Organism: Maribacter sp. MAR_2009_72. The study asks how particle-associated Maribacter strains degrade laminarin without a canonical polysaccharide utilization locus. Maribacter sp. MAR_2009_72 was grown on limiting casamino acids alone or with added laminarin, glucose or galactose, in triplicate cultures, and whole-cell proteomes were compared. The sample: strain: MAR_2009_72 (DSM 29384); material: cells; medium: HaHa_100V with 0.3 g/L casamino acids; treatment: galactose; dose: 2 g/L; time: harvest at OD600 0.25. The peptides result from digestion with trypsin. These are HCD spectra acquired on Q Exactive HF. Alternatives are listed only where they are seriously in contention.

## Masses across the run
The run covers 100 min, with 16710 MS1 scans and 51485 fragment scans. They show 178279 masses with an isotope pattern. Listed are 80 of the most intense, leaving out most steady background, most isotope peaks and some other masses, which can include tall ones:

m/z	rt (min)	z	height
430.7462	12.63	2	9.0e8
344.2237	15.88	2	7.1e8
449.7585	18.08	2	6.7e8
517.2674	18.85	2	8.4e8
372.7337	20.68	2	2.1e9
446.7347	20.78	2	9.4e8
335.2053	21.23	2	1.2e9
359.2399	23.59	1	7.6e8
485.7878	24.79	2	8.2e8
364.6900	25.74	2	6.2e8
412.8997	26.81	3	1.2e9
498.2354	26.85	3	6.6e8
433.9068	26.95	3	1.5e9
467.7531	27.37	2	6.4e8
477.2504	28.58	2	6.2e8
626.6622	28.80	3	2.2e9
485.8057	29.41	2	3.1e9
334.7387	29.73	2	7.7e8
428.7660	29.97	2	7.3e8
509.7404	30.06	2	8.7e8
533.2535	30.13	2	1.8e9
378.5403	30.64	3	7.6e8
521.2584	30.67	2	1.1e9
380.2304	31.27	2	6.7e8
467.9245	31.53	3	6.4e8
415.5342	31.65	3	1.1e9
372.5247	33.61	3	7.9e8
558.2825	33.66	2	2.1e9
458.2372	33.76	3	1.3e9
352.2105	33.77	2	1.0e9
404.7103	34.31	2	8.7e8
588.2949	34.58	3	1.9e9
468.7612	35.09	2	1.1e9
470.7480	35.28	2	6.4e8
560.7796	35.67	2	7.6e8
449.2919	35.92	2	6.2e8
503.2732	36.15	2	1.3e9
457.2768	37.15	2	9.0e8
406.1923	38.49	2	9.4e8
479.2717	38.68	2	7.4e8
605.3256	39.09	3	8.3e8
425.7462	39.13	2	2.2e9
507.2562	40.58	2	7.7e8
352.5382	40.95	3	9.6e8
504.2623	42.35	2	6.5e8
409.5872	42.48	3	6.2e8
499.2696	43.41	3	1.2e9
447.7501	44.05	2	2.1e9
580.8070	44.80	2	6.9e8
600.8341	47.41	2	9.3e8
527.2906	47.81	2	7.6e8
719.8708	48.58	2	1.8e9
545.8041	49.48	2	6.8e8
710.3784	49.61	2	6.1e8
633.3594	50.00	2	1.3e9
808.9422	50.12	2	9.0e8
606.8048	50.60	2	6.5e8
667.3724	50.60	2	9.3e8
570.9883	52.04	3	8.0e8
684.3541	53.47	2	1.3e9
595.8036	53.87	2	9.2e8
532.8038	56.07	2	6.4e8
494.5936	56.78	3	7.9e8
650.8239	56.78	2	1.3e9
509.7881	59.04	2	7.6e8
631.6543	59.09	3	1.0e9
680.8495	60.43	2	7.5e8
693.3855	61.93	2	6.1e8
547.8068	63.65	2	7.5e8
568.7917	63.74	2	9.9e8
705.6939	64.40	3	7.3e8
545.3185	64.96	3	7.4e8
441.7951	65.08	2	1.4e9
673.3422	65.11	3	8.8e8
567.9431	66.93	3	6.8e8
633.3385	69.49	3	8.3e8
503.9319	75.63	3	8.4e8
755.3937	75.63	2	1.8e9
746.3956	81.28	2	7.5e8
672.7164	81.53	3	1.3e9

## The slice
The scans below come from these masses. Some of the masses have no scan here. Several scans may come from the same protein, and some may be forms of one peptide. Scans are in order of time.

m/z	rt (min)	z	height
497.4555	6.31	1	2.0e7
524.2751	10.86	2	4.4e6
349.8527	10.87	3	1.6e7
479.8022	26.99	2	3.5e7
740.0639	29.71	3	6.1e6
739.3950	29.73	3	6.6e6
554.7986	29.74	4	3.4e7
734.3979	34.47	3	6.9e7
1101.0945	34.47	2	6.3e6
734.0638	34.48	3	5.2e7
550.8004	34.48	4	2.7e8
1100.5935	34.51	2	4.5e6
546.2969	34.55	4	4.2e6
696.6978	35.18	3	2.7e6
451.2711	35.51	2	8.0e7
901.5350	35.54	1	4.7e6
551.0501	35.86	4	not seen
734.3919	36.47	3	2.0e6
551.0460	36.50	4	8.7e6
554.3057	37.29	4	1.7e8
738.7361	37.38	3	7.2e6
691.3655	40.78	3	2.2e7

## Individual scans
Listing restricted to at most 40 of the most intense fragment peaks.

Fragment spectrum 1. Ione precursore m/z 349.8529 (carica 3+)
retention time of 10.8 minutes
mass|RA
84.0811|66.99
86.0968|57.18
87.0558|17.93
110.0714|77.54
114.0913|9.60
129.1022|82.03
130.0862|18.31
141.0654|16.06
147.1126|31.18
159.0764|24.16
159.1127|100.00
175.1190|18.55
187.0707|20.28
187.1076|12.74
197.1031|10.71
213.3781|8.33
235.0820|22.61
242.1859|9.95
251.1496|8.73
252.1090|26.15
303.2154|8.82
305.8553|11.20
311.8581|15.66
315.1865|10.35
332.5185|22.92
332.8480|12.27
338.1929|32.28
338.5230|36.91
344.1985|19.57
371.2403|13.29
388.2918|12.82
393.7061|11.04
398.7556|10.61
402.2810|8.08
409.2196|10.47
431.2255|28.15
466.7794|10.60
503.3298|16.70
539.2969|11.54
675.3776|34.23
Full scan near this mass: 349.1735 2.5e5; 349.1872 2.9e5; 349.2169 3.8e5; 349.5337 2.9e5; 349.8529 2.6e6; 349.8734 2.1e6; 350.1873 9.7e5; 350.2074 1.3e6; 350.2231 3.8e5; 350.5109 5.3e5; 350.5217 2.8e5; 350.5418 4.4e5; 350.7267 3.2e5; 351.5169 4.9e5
Best match: SVGEGDTVKR
How sure: confident, 99%
Runners-up: n/a
Peak annotations:
  175.12 y1
  303.22 y2
  402.28 y3
  503.33 y4
  675.38 y6
  338.19 y6^2
  431.23 y8^2
  187.11 b2
  393.71 y7-H2O^2
  159.11 a2
  84.08 imm. K-NH3

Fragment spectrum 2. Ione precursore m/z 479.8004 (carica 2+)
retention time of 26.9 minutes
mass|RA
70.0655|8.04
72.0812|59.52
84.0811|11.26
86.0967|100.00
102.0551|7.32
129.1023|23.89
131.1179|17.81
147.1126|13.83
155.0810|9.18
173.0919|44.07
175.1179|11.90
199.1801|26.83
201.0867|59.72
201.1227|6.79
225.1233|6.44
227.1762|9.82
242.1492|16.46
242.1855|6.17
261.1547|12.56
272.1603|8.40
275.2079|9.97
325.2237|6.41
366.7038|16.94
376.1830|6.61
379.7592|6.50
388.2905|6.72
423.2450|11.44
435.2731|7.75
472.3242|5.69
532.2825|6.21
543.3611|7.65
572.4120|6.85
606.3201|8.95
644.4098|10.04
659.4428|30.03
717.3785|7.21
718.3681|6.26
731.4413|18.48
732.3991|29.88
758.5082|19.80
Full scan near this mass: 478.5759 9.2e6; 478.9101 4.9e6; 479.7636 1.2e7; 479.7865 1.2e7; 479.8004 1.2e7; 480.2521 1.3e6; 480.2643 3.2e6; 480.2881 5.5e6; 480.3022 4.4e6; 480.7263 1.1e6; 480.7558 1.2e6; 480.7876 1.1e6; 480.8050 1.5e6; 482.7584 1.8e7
Best match: AEVSAILKK
How sure: confident, 99%
Runners-up: n/a
Peak annotations:
  147.11 y1
  275.21 y2
  388.29 y3
  572.41 y5
  659.44 y6
  758.51 y7
  379.76 y7^2
  201.09 b2
  129.10 y1-H2O
  435.27 y8-H2O^2
  173.09 a2
  272.16 a3
  199.18 int. IL-CO
  227.18 int. IL
  242.19 int. LK
  72.08 imm. V
  84.08 imm. K-NH3
  86.10 imm. L/I
  102.06 imm. E

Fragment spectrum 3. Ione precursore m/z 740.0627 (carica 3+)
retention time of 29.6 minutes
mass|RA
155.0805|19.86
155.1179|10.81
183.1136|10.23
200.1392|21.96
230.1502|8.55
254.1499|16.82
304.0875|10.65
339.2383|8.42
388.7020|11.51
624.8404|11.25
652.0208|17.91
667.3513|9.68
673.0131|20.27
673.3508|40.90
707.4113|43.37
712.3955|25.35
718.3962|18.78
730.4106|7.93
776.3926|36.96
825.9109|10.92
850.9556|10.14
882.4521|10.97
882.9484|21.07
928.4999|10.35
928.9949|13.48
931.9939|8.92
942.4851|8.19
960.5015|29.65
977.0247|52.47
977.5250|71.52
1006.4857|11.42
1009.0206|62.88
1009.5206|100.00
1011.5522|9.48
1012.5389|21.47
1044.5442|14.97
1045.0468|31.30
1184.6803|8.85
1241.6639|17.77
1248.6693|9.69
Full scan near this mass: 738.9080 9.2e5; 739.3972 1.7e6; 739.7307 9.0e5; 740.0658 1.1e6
Best match: KAPGVIYREPVTEPM(ox)QSGIK selected as M+2
How sure: fairly confident, 90%
Runners-up: n/a
Peak annotations:
  776.39 y7
  388.70 y7^2
  1006.49 y9
  825.91 y14^2
  882.45 y15^2
  931.99 y16^2
  960.50 y17^2
  1009.02 y18^2
  1044.54 y19^2
  200.14 b2
  942.49 y9-CH4SO
  928.50 y17-CH4SO^2
  977.02 y18-CH4SO^2
  1012.54 y19-CH4SO^2
  183.11 b2-NH3
  712.40 b7-NH3
  254.15 int. PGV
  882.95 y15^2 13C
  928.99 y17-CH4SO^2 13C
  977.53 y18-CH4SO^2 13C
  1009.52 y18^2 13C
  1045.05 y19^2 13C

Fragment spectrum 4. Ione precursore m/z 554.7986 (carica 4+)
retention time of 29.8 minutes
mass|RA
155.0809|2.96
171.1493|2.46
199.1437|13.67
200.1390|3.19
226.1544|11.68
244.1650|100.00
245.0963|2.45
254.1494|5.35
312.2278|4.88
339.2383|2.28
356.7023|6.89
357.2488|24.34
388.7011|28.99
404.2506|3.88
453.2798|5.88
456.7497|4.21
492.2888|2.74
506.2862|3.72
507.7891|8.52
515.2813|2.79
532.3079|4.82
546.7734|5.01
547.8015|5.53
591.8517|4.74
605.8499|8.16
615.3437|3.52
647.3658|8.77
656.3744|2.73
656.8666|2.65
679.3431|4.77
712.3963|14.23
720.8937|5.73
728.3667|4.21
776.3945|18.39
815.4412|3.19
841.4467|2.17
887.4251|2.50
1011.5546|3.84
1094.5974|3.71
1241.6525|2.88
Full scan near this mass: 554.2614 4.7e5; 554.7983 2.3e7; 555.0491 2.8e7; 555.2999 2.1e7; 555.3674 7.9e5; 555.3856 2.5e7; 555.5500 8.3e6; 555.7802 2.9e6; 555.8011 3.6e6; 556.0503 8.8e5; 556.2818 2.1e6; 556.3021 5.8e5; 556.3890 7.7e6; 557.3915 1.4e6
Best match: KAPGVIYREPVTEPM(ox)QSGIK
How sure: fairly confident, 90%
Runners-up: n/a
Peak annotations:
  404.25 y4
  532.31 y5
  679.34 y6
  776.39 y7
  388.70 y7^2
  200.14 b2
  453.28 b5
  507.79 b9^2
  605.85 b11^2
  656.37 b12^2
  720.89 b13^2
  515.28 y5-NH3
  615.34 y6-CH4SO
  887.43 y8-H2O
  712.40 b7-NH3
  356.70 b7-NH3^2
  1094.60 b10-NH3
  547.80 b10-NH3^2
  647.37 b12-H2O^2
  254.15 int. PGV

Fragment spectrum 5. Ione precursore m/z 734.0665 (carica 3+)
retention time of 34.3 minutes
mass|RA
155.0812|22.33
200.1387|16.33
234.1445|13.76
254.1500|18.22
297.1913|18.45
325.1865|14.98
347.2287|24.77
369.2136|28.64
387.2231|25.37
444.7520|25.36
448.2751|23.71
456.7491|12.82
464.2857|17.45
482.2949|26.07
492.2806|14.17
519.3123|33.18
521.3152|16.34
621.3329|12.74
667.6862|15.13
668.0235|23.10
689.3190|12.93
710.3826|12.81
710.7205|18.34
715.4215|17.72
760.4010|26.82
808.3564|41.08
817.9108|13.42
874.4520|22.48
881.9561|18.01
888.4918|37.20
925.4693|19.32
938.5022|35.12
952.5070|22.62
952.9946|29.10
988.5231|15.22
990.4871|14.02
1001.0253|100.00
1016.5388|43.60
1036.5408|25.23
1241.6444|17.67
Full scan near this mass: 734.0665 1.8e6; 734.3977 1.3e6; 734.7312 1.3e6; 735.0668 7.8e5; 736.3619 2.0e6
Best match: KAPGVIYREPVTEPMQSGIK
How sure: fairly confident, 90%
Runners-up: n/a
Peak annotations:
  760.40 y7
  990.49 y9
  817.91 y14^2
  874.45 y15^2
  1001.03 y18^2
  667.69 y18^3
  1036.54 y19^2
  200.14 b2
  297.19 b3
  387.22 y4-NH3
  254.15 int. PGV
  325.19 int. APGV
  668.02 y18^3 13C

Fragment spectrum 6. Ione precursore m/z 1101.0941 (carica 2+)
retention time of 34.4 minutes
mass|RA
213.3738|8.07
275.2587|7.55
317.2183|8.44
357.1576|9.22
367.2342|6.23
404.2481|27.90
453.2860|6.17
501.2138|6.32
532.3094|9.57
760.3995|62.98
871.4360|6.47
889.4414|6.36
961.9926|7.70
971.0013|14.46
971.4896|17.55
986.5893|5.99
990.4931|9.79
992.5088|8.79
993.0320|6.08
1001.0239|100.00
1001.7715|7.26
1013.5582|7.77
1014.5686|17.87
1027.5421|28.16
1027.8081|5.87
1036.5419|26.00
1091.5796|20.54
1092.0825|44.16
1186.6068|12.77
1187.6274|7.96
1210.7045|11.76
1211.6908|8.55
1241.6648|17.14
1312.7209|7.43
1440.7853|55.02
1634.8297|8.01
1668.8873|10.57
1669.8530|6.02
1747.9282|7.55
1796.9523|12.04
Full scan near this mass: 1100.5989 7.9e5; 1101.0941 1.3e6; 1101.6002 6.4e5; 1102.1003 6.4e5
Best match: KAPGVIYREPVTEPMQSGIK selected as M+1
How sure: confident, 99%
Runners-up: n/a
Peak annotations:
  317.22 y3
  404.25 y4
  532.31 y5
  760.40 y7
  889.44 y8
  990.49 y9
  1186.61 y11
  1634.83 y14
  1747.93 y15
  1001.02 y18^2
  1036.54 y19^2
  453.29 b5
  1014.57 b9
  1210.70 b11
  1440.79 b13
  1668.89 b15
  1796.95 b16
  971.00 b18^2
  1027.54 b19^2
  871.44 y8-H2O
  992.51 y18-NH3^2
  961.99 b18-H2O^2
  1091.58 p-H2O^2
  1092.08 p-NH3^2
  357.16 int. PMQ
  367.23 int. PGVI
  501.21 int. PMQSG

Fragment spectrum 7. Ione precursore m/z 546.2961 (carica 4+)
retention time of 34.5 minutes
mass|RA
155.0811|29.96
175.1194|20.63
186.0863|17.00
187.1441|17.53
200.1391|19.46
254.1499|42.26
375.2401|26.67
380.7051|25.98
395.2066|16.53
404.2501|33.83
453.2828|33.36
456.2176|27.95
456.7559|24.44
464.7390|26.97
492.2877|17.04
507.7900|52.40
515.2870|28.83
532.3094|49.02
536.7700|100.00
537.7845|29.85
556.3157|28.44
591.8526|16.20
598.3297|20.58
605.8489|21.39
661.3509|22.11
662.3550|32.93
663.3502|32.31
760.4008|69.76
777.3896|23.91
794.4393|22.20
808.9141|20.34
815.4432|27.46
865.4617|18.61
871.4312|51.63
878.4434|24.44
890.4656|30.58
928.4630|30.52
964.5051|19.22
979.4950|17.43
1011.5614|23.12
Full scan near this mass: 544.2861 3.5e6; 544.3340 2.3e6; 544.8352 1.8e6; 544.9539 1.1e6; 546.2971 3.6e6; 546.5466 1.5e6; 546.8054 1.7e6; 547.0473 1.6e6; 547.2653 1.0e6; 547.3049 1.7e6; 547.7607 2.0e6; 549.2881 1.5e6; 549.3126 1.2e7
Relative to scan 5, the neutral mass is about 18.02 Da lighter. The peaks in common include that scan's b2 and y7. Shifted by that mass, divided by the ion's charge: scan 5's y14^2 to 808.91.
Best match: KAPGVIYREPVTE(-h2o)PMQSGIK
How sure: tentative, 55%
Runners-up: KAPGVIYREPVT(-h2o)EPMQSGIK, doubtful, 35%
Positional isomers that this scan does not fully resolve.
Peak annotations (first sequence):
  404.25 y4
  532.31 y5
  663.35 y6
  760.40 y7
  380.71 y7^2
  871.43 y8
  808.91 y14^2
  200.14 b2
  453.28 b5
  507.79 b9^2
  556.32 b10^2
  605.85 b11^2
  515.29 y5-NH3
  155.08 int. PG
  254.15 int. PGV

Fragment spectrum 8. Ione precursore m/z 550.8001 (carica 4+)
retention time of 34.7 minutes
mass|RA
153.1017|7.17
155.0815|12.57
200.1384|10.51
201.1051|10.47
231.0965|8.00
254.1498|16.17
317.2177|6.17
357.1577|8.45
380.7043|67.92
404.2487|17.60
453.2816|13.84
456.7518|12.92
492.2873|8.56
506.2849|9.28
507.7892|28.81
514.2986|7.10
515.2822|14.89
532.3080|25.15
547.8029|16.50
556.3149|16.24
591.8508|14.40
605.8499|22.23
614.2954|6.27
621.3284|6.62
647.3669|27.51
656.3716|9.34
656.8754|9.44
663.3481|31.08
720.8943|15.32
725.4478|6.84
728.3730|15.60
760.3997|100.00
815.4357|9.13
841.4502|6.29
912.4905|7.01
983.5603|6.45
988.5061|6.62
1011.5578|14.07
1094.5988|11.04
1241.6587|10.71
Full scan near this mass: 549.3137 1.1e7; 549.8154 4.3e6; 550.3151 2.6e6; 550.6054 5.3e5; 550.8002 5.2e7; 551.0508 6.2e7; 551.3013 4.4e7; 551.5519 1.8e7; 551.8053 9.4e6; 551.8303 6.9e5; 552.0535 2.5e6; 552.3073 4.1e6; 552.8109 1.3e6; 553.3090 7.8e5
Against scan 4, this peptide measures about 15.99 Da lighter. Shared peaks include that scan's b2, b5, b9^2, b11^2, b12^2, b13^2, y4 and y5. Shifted by that mass, divided by the ion's charge: that scan's y6 to 663.35, y7 to 760.40, y7^2 to 380.70.
Best match: KAPGVIYREPVTEPMQSGIK
How sure: confident, 99%
Runners-up: n/a
Peak annotations:
  317.22 y3
  404.25 y4
  532.31 y5
  663.35 y6
  760.40 y7
  380.70 y7^2
  200.14 b2
  453.28 b5
  507.79 b9^2
  556.31 b10^2
  605.85 b11^2
  656.37 b12^2
  720.89 b13^2
  514.30 y5-H2O
  515.28 y5-NH3
  1094.60 b10-NH3
  547.80 b10-NH3^2
  647.37 b12-H2O^2
  155.08 int. PG
  231.10 int. TE
  254.15 int. PGV
  357.16 int. PMQ
  614.30 int. PMQSGI
  656.88 b12^2 13C

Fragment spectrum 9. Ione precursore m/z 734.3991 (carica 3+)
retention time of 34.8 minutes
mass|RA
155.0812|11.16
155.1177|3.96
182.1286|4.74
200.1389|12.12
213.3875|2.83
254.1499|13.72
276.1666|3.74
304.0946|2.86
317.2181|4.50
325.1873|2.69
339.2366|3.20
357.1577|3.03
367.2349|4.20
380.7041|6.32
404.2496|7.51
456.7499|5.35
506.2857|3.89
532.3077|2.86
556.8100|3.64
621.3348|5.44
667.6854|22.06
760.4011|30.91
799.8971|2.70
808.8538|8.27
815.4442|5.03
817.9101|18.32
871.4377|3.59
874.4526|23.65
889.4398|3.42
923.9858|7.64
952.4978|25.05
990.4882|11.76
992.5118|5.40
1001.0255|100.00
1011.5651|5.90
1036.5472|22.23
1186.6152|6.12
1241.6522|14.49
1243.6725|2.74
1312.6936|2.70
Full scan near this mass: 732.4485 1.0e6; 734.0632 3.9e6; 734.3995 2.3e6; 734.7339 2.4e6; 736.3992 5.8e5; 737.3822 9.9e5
Best match: KAPGVIYREPVTEPMQSGIK selected as M+1
How sure: confident, 99%
Runners-up: n/a
Peak annotations:
  317.22 y3
  404.25 y4
  532.31 y5
  760.40 y7
  380.70 y7^2
  889.44 y8
  990.49 y9
  1186.62 y11
  817.91 y14^2
  874.45 y15^2
  923.99 y16^2
  952.50 y17^2
  1001.03 y18^2
  667.69 y18^3
  1036.55 y19^2
  200.14 b2
  871.44 y8-H2O
  992.51 y18-NH3^2
  182.13 b2-H2O
  155.08 int. PG
  254.15 int. PGV
  325.19 int. APGV
  357.16 int. PMQ
  367.23 int. PGVI

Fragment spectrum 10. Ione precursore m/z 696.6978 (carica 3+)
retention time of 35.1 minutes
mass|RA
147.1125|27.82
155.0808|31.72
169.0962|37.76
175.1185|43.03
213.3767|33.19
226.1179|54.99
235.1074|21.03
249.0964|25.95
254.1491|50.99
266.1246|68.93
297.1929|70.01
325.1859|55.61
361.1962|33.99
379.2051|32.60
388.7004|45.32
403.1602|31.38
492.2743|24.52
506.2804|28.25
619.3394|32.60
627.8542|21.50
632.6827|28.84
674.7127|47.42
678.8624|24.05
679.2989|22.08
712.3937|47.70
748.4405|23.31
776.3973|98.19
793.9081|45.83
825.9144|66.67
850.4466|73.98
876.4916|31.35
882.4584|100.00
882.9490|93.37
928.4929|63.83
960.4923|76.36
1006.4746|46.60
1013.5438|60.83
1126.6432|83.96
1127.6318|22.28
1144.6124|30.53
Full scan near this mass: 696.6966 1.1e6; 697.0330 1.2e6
Compared with scan 4, the neutral mass is about 128.09 Da lighter. The peaks in common include that scan's y7 and y7^2. Shifted by that mass: that scan's b5 to 325.19 (b4 here).
Best match: APGVIYREPVTEPM(ox)QSGIK
How sure: fairly confident, 90%
Runners-up: n/a
Peak annotations:
  147.11 y1
  776.40 y7
  388.70 y7^2
  1006.47 y9
  825.91 y14^2
  882.46 y15^2
  960.49 y17^2
  169.10 b2
  226.12 b3
  325.19 b4
  492.27 b9^2
  712.39 y7-CH4SO
  793.91 y14-CH4SO^2
  850.45 y15-CH4SO^2
  928.49 y17-CH4SO^2
  297.19 a4
  254.15 int. PGV

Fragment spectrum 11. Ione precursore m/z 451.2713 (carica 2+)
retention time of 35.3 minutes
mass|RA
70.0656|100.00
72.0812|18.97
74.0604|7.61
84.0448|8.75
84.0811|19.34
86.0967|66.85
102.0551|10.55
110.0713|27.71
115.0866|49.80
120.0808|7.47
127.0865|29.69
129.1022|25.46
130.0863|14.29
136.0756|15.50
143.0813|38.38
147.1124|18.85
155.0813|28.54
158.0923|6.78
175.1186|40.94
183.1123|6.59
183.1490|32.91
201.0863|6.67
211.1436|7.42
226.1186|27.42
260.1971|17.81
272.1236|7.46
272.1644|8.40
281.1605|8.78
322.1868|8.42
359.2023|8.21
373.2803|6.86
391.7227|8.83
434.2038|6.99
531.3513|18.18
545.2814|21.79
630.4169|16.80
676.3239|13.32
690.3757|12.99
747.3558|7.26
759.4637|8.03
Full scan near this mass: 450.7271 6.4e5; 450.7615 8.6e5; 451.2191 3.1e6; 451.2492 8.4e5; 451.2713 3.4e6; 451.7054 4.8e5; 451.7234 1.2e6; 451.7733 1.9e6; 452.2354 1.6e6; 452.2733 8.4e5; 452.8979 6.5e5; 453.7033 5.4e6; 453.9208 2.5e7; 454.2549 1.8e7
Best match: AAEVSAILK
How sure: confident, 99%
Runners-up: n/a
Peak annotations:
  147.11 y1
  260.20 y2
  373.28 y3
  531.35 y5
  630.42 y6
  759.46 y7
  143.08 b2
  272.12 b3
  129.10 y1-H2O
  130.09 y1-NH3
  115.09 a2
  72.08 imm. V
  84.04 imm. E-H2O
  84.08 imm. K-NH3
  86.10 imm. L/I
  102.06 imm. E
Likely also present: GPAMWSPR (2+), giving b2 155.08, y1 175.12, b3 226.12, y3 359.20, y4 545.28, y5 676.32, y6 747.36

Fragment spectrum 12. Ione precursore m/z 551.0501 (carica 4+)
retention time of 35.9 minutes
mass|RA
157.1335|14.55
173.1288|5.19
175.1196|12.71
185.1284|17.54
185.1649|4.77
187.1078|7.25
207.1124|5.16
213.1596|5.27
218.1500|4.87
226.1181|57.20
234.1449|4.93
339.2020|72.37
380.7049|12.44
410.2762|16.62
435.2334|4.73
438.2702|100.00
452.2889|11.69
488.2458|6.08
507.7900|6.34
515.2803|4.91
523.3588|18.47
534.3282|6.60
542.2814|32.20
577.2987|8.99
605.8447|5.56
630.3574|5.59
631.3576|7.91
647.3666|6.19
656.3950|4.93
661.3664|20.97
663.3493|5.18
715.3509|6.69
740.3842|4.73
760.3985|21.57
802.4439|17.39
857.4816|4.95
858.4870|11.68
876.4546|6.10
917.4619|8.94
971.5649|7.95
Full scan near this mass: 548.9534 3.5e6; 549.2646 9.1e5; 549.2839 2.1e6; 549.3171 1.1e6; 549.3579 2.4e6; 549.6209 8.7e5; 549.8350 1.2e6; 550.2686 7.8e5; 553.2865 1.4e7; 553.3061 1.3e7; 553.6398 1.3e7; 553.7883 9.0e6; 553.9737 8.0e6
Best match: none found

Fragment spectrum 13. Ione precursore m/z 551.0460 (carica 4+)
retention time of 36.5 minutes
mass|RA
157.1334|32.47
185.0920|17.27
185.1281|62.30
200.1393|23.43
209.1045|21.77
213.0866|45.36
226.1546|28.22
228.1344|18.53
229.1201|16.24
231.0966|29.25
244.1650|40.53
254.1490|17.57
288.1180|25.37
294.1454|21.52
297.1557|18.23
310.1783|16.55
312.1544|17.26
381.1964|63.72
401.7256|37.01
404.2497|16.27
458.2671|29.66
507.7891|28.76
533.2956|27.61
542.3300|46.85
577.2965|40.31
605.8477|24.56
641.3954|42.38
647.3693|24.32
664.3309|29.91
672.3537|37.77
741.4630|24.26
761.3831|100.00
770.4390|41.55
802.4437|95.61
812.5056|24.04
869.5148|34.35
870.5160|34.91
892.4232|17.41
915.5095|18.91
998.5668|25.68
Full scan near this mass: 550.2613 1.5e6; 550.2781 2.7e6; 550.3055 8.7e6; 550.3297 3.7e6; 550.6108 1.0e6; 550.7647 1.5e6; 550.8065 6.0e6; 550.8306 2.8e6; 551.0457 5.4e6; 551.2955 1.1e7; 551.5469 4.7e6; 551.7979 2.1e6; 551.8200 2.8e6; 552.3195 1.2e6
Compared with scan 8, the neutral mass is about 0.98 Da heavier. The peaks in common include that scan's b2, b9^2, b11^2 and y4. Moved by the same mass, divided by the ion's charge: scan 8's y5 to 533.30, y6 to 664.33, y7 to 761.38, y7^2 to 381.20.
Best match: KAPGVIYREPVTEPMQ(deam)SGIK
How sure: fairly confident, 90%
Runners-up: n/a
Peak annotations:
  404.25 y4
  533.30 y5
  664.33 y6
  761.38 y7
  381.20 y7^2
  200.14 b2
  507.79 b9^2
  605.85 b11^2
  647.37 b12-H2O^2
  254.15 int. PGV

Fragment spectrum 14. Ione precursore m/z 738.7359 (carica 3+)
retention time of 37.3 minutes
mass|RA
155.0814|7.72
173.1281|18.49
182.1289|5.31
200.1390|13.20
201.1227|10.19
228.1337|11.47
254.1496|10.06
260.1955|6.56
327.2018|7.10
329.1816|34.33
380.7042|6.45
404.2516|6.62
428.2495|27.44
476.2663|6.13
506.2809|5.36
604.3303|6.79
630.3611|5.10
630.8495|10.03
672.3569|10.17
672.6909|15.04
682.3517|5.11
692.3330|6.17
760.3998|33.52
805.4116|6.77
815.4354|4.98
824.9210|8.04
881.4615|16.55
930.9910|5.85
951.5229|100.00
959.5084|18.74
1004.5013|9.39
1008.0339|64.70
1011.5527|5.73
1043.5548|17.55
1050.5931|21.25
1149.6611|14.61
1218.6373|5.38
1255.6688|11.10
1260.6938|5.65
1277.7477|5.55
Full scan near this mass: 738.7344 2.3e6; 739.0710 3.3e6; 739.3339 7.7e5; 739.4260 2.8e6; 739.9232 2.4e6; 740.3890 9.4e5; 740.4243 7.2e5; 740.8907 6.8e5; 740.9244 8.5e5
Against scan 5, the neutral mass is about 14.01 Da heavier. The peaks in common include that scan's b2 and y7. Moved by the same mass, divided by the ion's charge: scan 5's y9 to 1004.50, y14^2 to 824.92, y15^2 to 881.46, y18^2 to 1008.03, y18^3 to 672.36.
Best match: KAPGVIYREPVTE(me)PMQSGIK
How sure: leaning, 75%
Runners-up: KAPGVIYRE(me)PVTEPMQSGIK, doubtful, 10%
Positional isomers that this scan does not fully resolve.
Peak annotations (first sequence):
  260.20 y2
  404.25 y4
  760.40 y7
  380.70 y7^2
  1004.50 y9
  824.92 y14^2
  881.46 y15^2
  930.99 y16^2
  959.51 y17^2
  1008.03 y18^2
  672.36 y18^3
  1043.55 y19^2
  200.14 b2
  182.13 b2-H2O
  254.15 int. PGV
  672.69 y18^3 13C

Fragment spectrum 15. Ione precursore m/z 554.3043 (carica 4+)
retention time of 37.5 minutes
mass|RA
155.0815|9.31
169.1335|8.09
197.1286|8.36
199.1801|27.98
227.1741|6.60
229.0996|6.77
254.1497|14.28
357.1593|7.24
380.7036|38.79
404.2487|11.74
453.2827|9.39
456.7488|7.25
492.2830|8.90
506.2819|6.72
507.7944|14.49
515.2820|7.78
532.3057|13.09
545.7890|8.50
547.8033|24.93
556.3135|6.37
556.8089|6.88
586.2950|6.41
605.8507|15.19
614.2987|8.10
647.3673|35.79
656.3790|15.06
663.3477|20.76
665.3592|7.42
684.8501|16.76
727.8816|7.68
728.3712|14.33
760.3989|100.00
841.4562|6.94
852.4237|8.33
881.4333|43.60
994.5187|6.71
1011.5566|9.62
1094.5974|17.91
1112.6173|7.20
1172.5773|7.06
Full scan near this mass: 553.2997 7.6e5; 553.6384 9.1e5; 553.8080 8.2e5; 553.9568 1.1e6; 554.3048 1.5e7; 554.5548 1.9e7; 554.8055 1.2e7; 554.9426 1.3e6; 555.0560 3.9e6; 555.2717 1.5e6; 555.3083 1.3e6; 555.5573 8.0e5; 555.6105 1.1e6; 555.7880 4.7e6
Best match: KAPGVIYREPVTE(me)PMQSGIK
How sure: tentative, 40%
Runners-up: n/a
Peak annotations:
  404.25 y4
  532.31 y5
  663.35 y6
  760.40 y7
  380.70 y7^2
  453.28 b5
  507.79 b9^2
  556.31 b10^2
  605.85 b11^2
  656.38 b12^2
  515.28 y5-NH3
  1094.60 b10-NH3
  547.80 b10-NH3^2
  647.37 b12-H2O^2
  155.08 int. PG
  169.13 int. PV-CO
  197.13 int. PV
  229.10 int. PM
  254.15 int. PGV
  357.16 int. PMQ
  614.30 int. PMQSGI

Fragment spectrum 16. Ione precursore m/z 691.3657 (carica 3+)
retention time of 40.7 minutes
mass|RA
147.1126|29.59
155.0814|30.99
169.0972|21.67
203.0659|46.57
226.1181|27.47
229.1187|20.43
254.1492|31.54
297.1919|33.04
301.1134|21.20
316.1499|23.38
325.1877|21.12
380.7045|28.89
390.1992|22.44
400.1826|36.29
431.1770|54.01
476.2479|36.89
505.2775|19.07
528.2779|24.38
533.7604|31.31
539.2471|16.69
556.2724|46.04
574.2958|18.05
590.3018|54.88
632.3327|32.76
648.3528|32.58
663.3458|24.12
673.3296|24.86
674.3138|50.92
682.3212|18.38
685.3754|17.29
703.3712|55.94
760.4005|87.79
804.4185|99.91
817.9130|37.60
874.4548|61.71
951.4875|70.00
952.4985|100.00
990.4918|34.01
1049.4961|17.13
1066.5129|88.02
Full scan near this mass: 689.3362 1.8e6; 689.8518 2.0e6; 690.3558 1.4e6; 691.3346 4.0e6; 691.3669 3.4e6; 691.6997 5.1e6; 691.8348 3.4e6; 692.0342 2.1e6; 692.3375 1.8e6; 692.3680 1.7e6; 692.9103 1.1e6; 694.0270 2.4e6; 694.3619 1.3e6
Compared with scan 10, this peptide measures about 16.00 Da lighter. Shared peaks include that scan's b2, b3, b4 and y1. Shifted by that mass, divided by the ion's charge: that scan's y7 to 760.40, y7^2 to 380.70, y9 to 990.49, y14^2 to 817.91, y15^2 to 874.45.
Best match: APGVIYREPVTEPMQSGIK
How sure: fairly confident, 90%
Runners-up: n/a
Peak annotations:
  147.11 y1
  663.35 y6
  760.40 y7
  380.70 y7^2
  990.49 y9
  817.91 y14^2
  874.45 y15^2
  952.50 y17^2
  169.10 b2
  226.12 b3
  325.19 b4
  297.19 a4
  254.15 int. PGV

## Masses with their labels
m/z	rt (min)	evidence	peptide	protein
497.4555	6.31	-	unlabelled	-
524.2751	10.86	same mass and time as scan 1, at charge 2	SVGEGDTVKR	atpA
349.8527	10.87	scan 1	SVGEGDTVKR	atpA
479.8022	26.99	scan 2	AEVSAILKK	atpA
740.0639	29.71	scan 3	KAPGVIYREPVTEPM(ox)QSGIK selected as M+2	atpA
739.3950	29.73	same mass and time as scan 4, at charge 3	KAPGVIYREPVTEPM(ox)QSGIK	atpA
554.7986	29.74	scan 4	KAPGVIYREPVTEPM(ox)QSGIK	atpA
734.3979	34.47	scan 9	KAPGVIYREPVTEPMQSGIK selected as M+1	atpA
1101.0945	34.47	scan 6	KAPGVIYREPVTEPMQSGIK selected as M+1	atpA
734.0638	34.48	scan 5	KAPGVIYREPVTEPMQSGIK	atpA
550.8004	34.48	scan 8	KAPGVIYREPVTEPMQSGIK	atpA
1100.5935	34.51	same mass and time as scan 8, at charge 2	KAPGVIYREPVTEPMQSGIK	atpA
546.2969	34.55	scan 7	KAPGVIYREPVTE(-h2o)PMQSGIK (site uncertain)	atpA
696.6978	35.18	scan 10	APGVIYREPVTEPM(ox)QSGIK	atpA
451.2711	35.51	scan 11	AAEVSAILK	atpA
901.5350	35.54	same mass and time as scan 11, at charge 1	AAEVSAILK	atpA
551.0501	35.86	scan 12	unlabelled	-
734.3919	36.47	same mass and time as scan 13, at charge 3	KAPGVIYREPVTEPMQ(deam)SGIK	atpA
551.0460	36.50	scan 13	KAPGVIYREPVTEPMQ(deam)SGIK	atpA
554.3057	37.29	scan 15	KAPGVIYREPVTE(me)PMQSGIK (only a guess)	atpA, if the peptide is right
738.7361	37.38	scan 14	KAPGVIYREPVTE(me)PMQSGIK (site uncertain)	atpA
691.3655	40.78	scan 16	APGVIYREPVTEPMQSGIK	atpA

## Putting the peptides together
- Scans 1, 2, 3, 4, 5, 6, 7, 8, 9, 10, 11, 13, 14 and 16: 5 peptides of ATP synthase subunit alpha (atpA, A0A1H4L8D9, Maribacter dokdonensis). These scans cover residues 6-15, 82-91 and 134-153 of its 526 residues. Scan 15 may belong here too.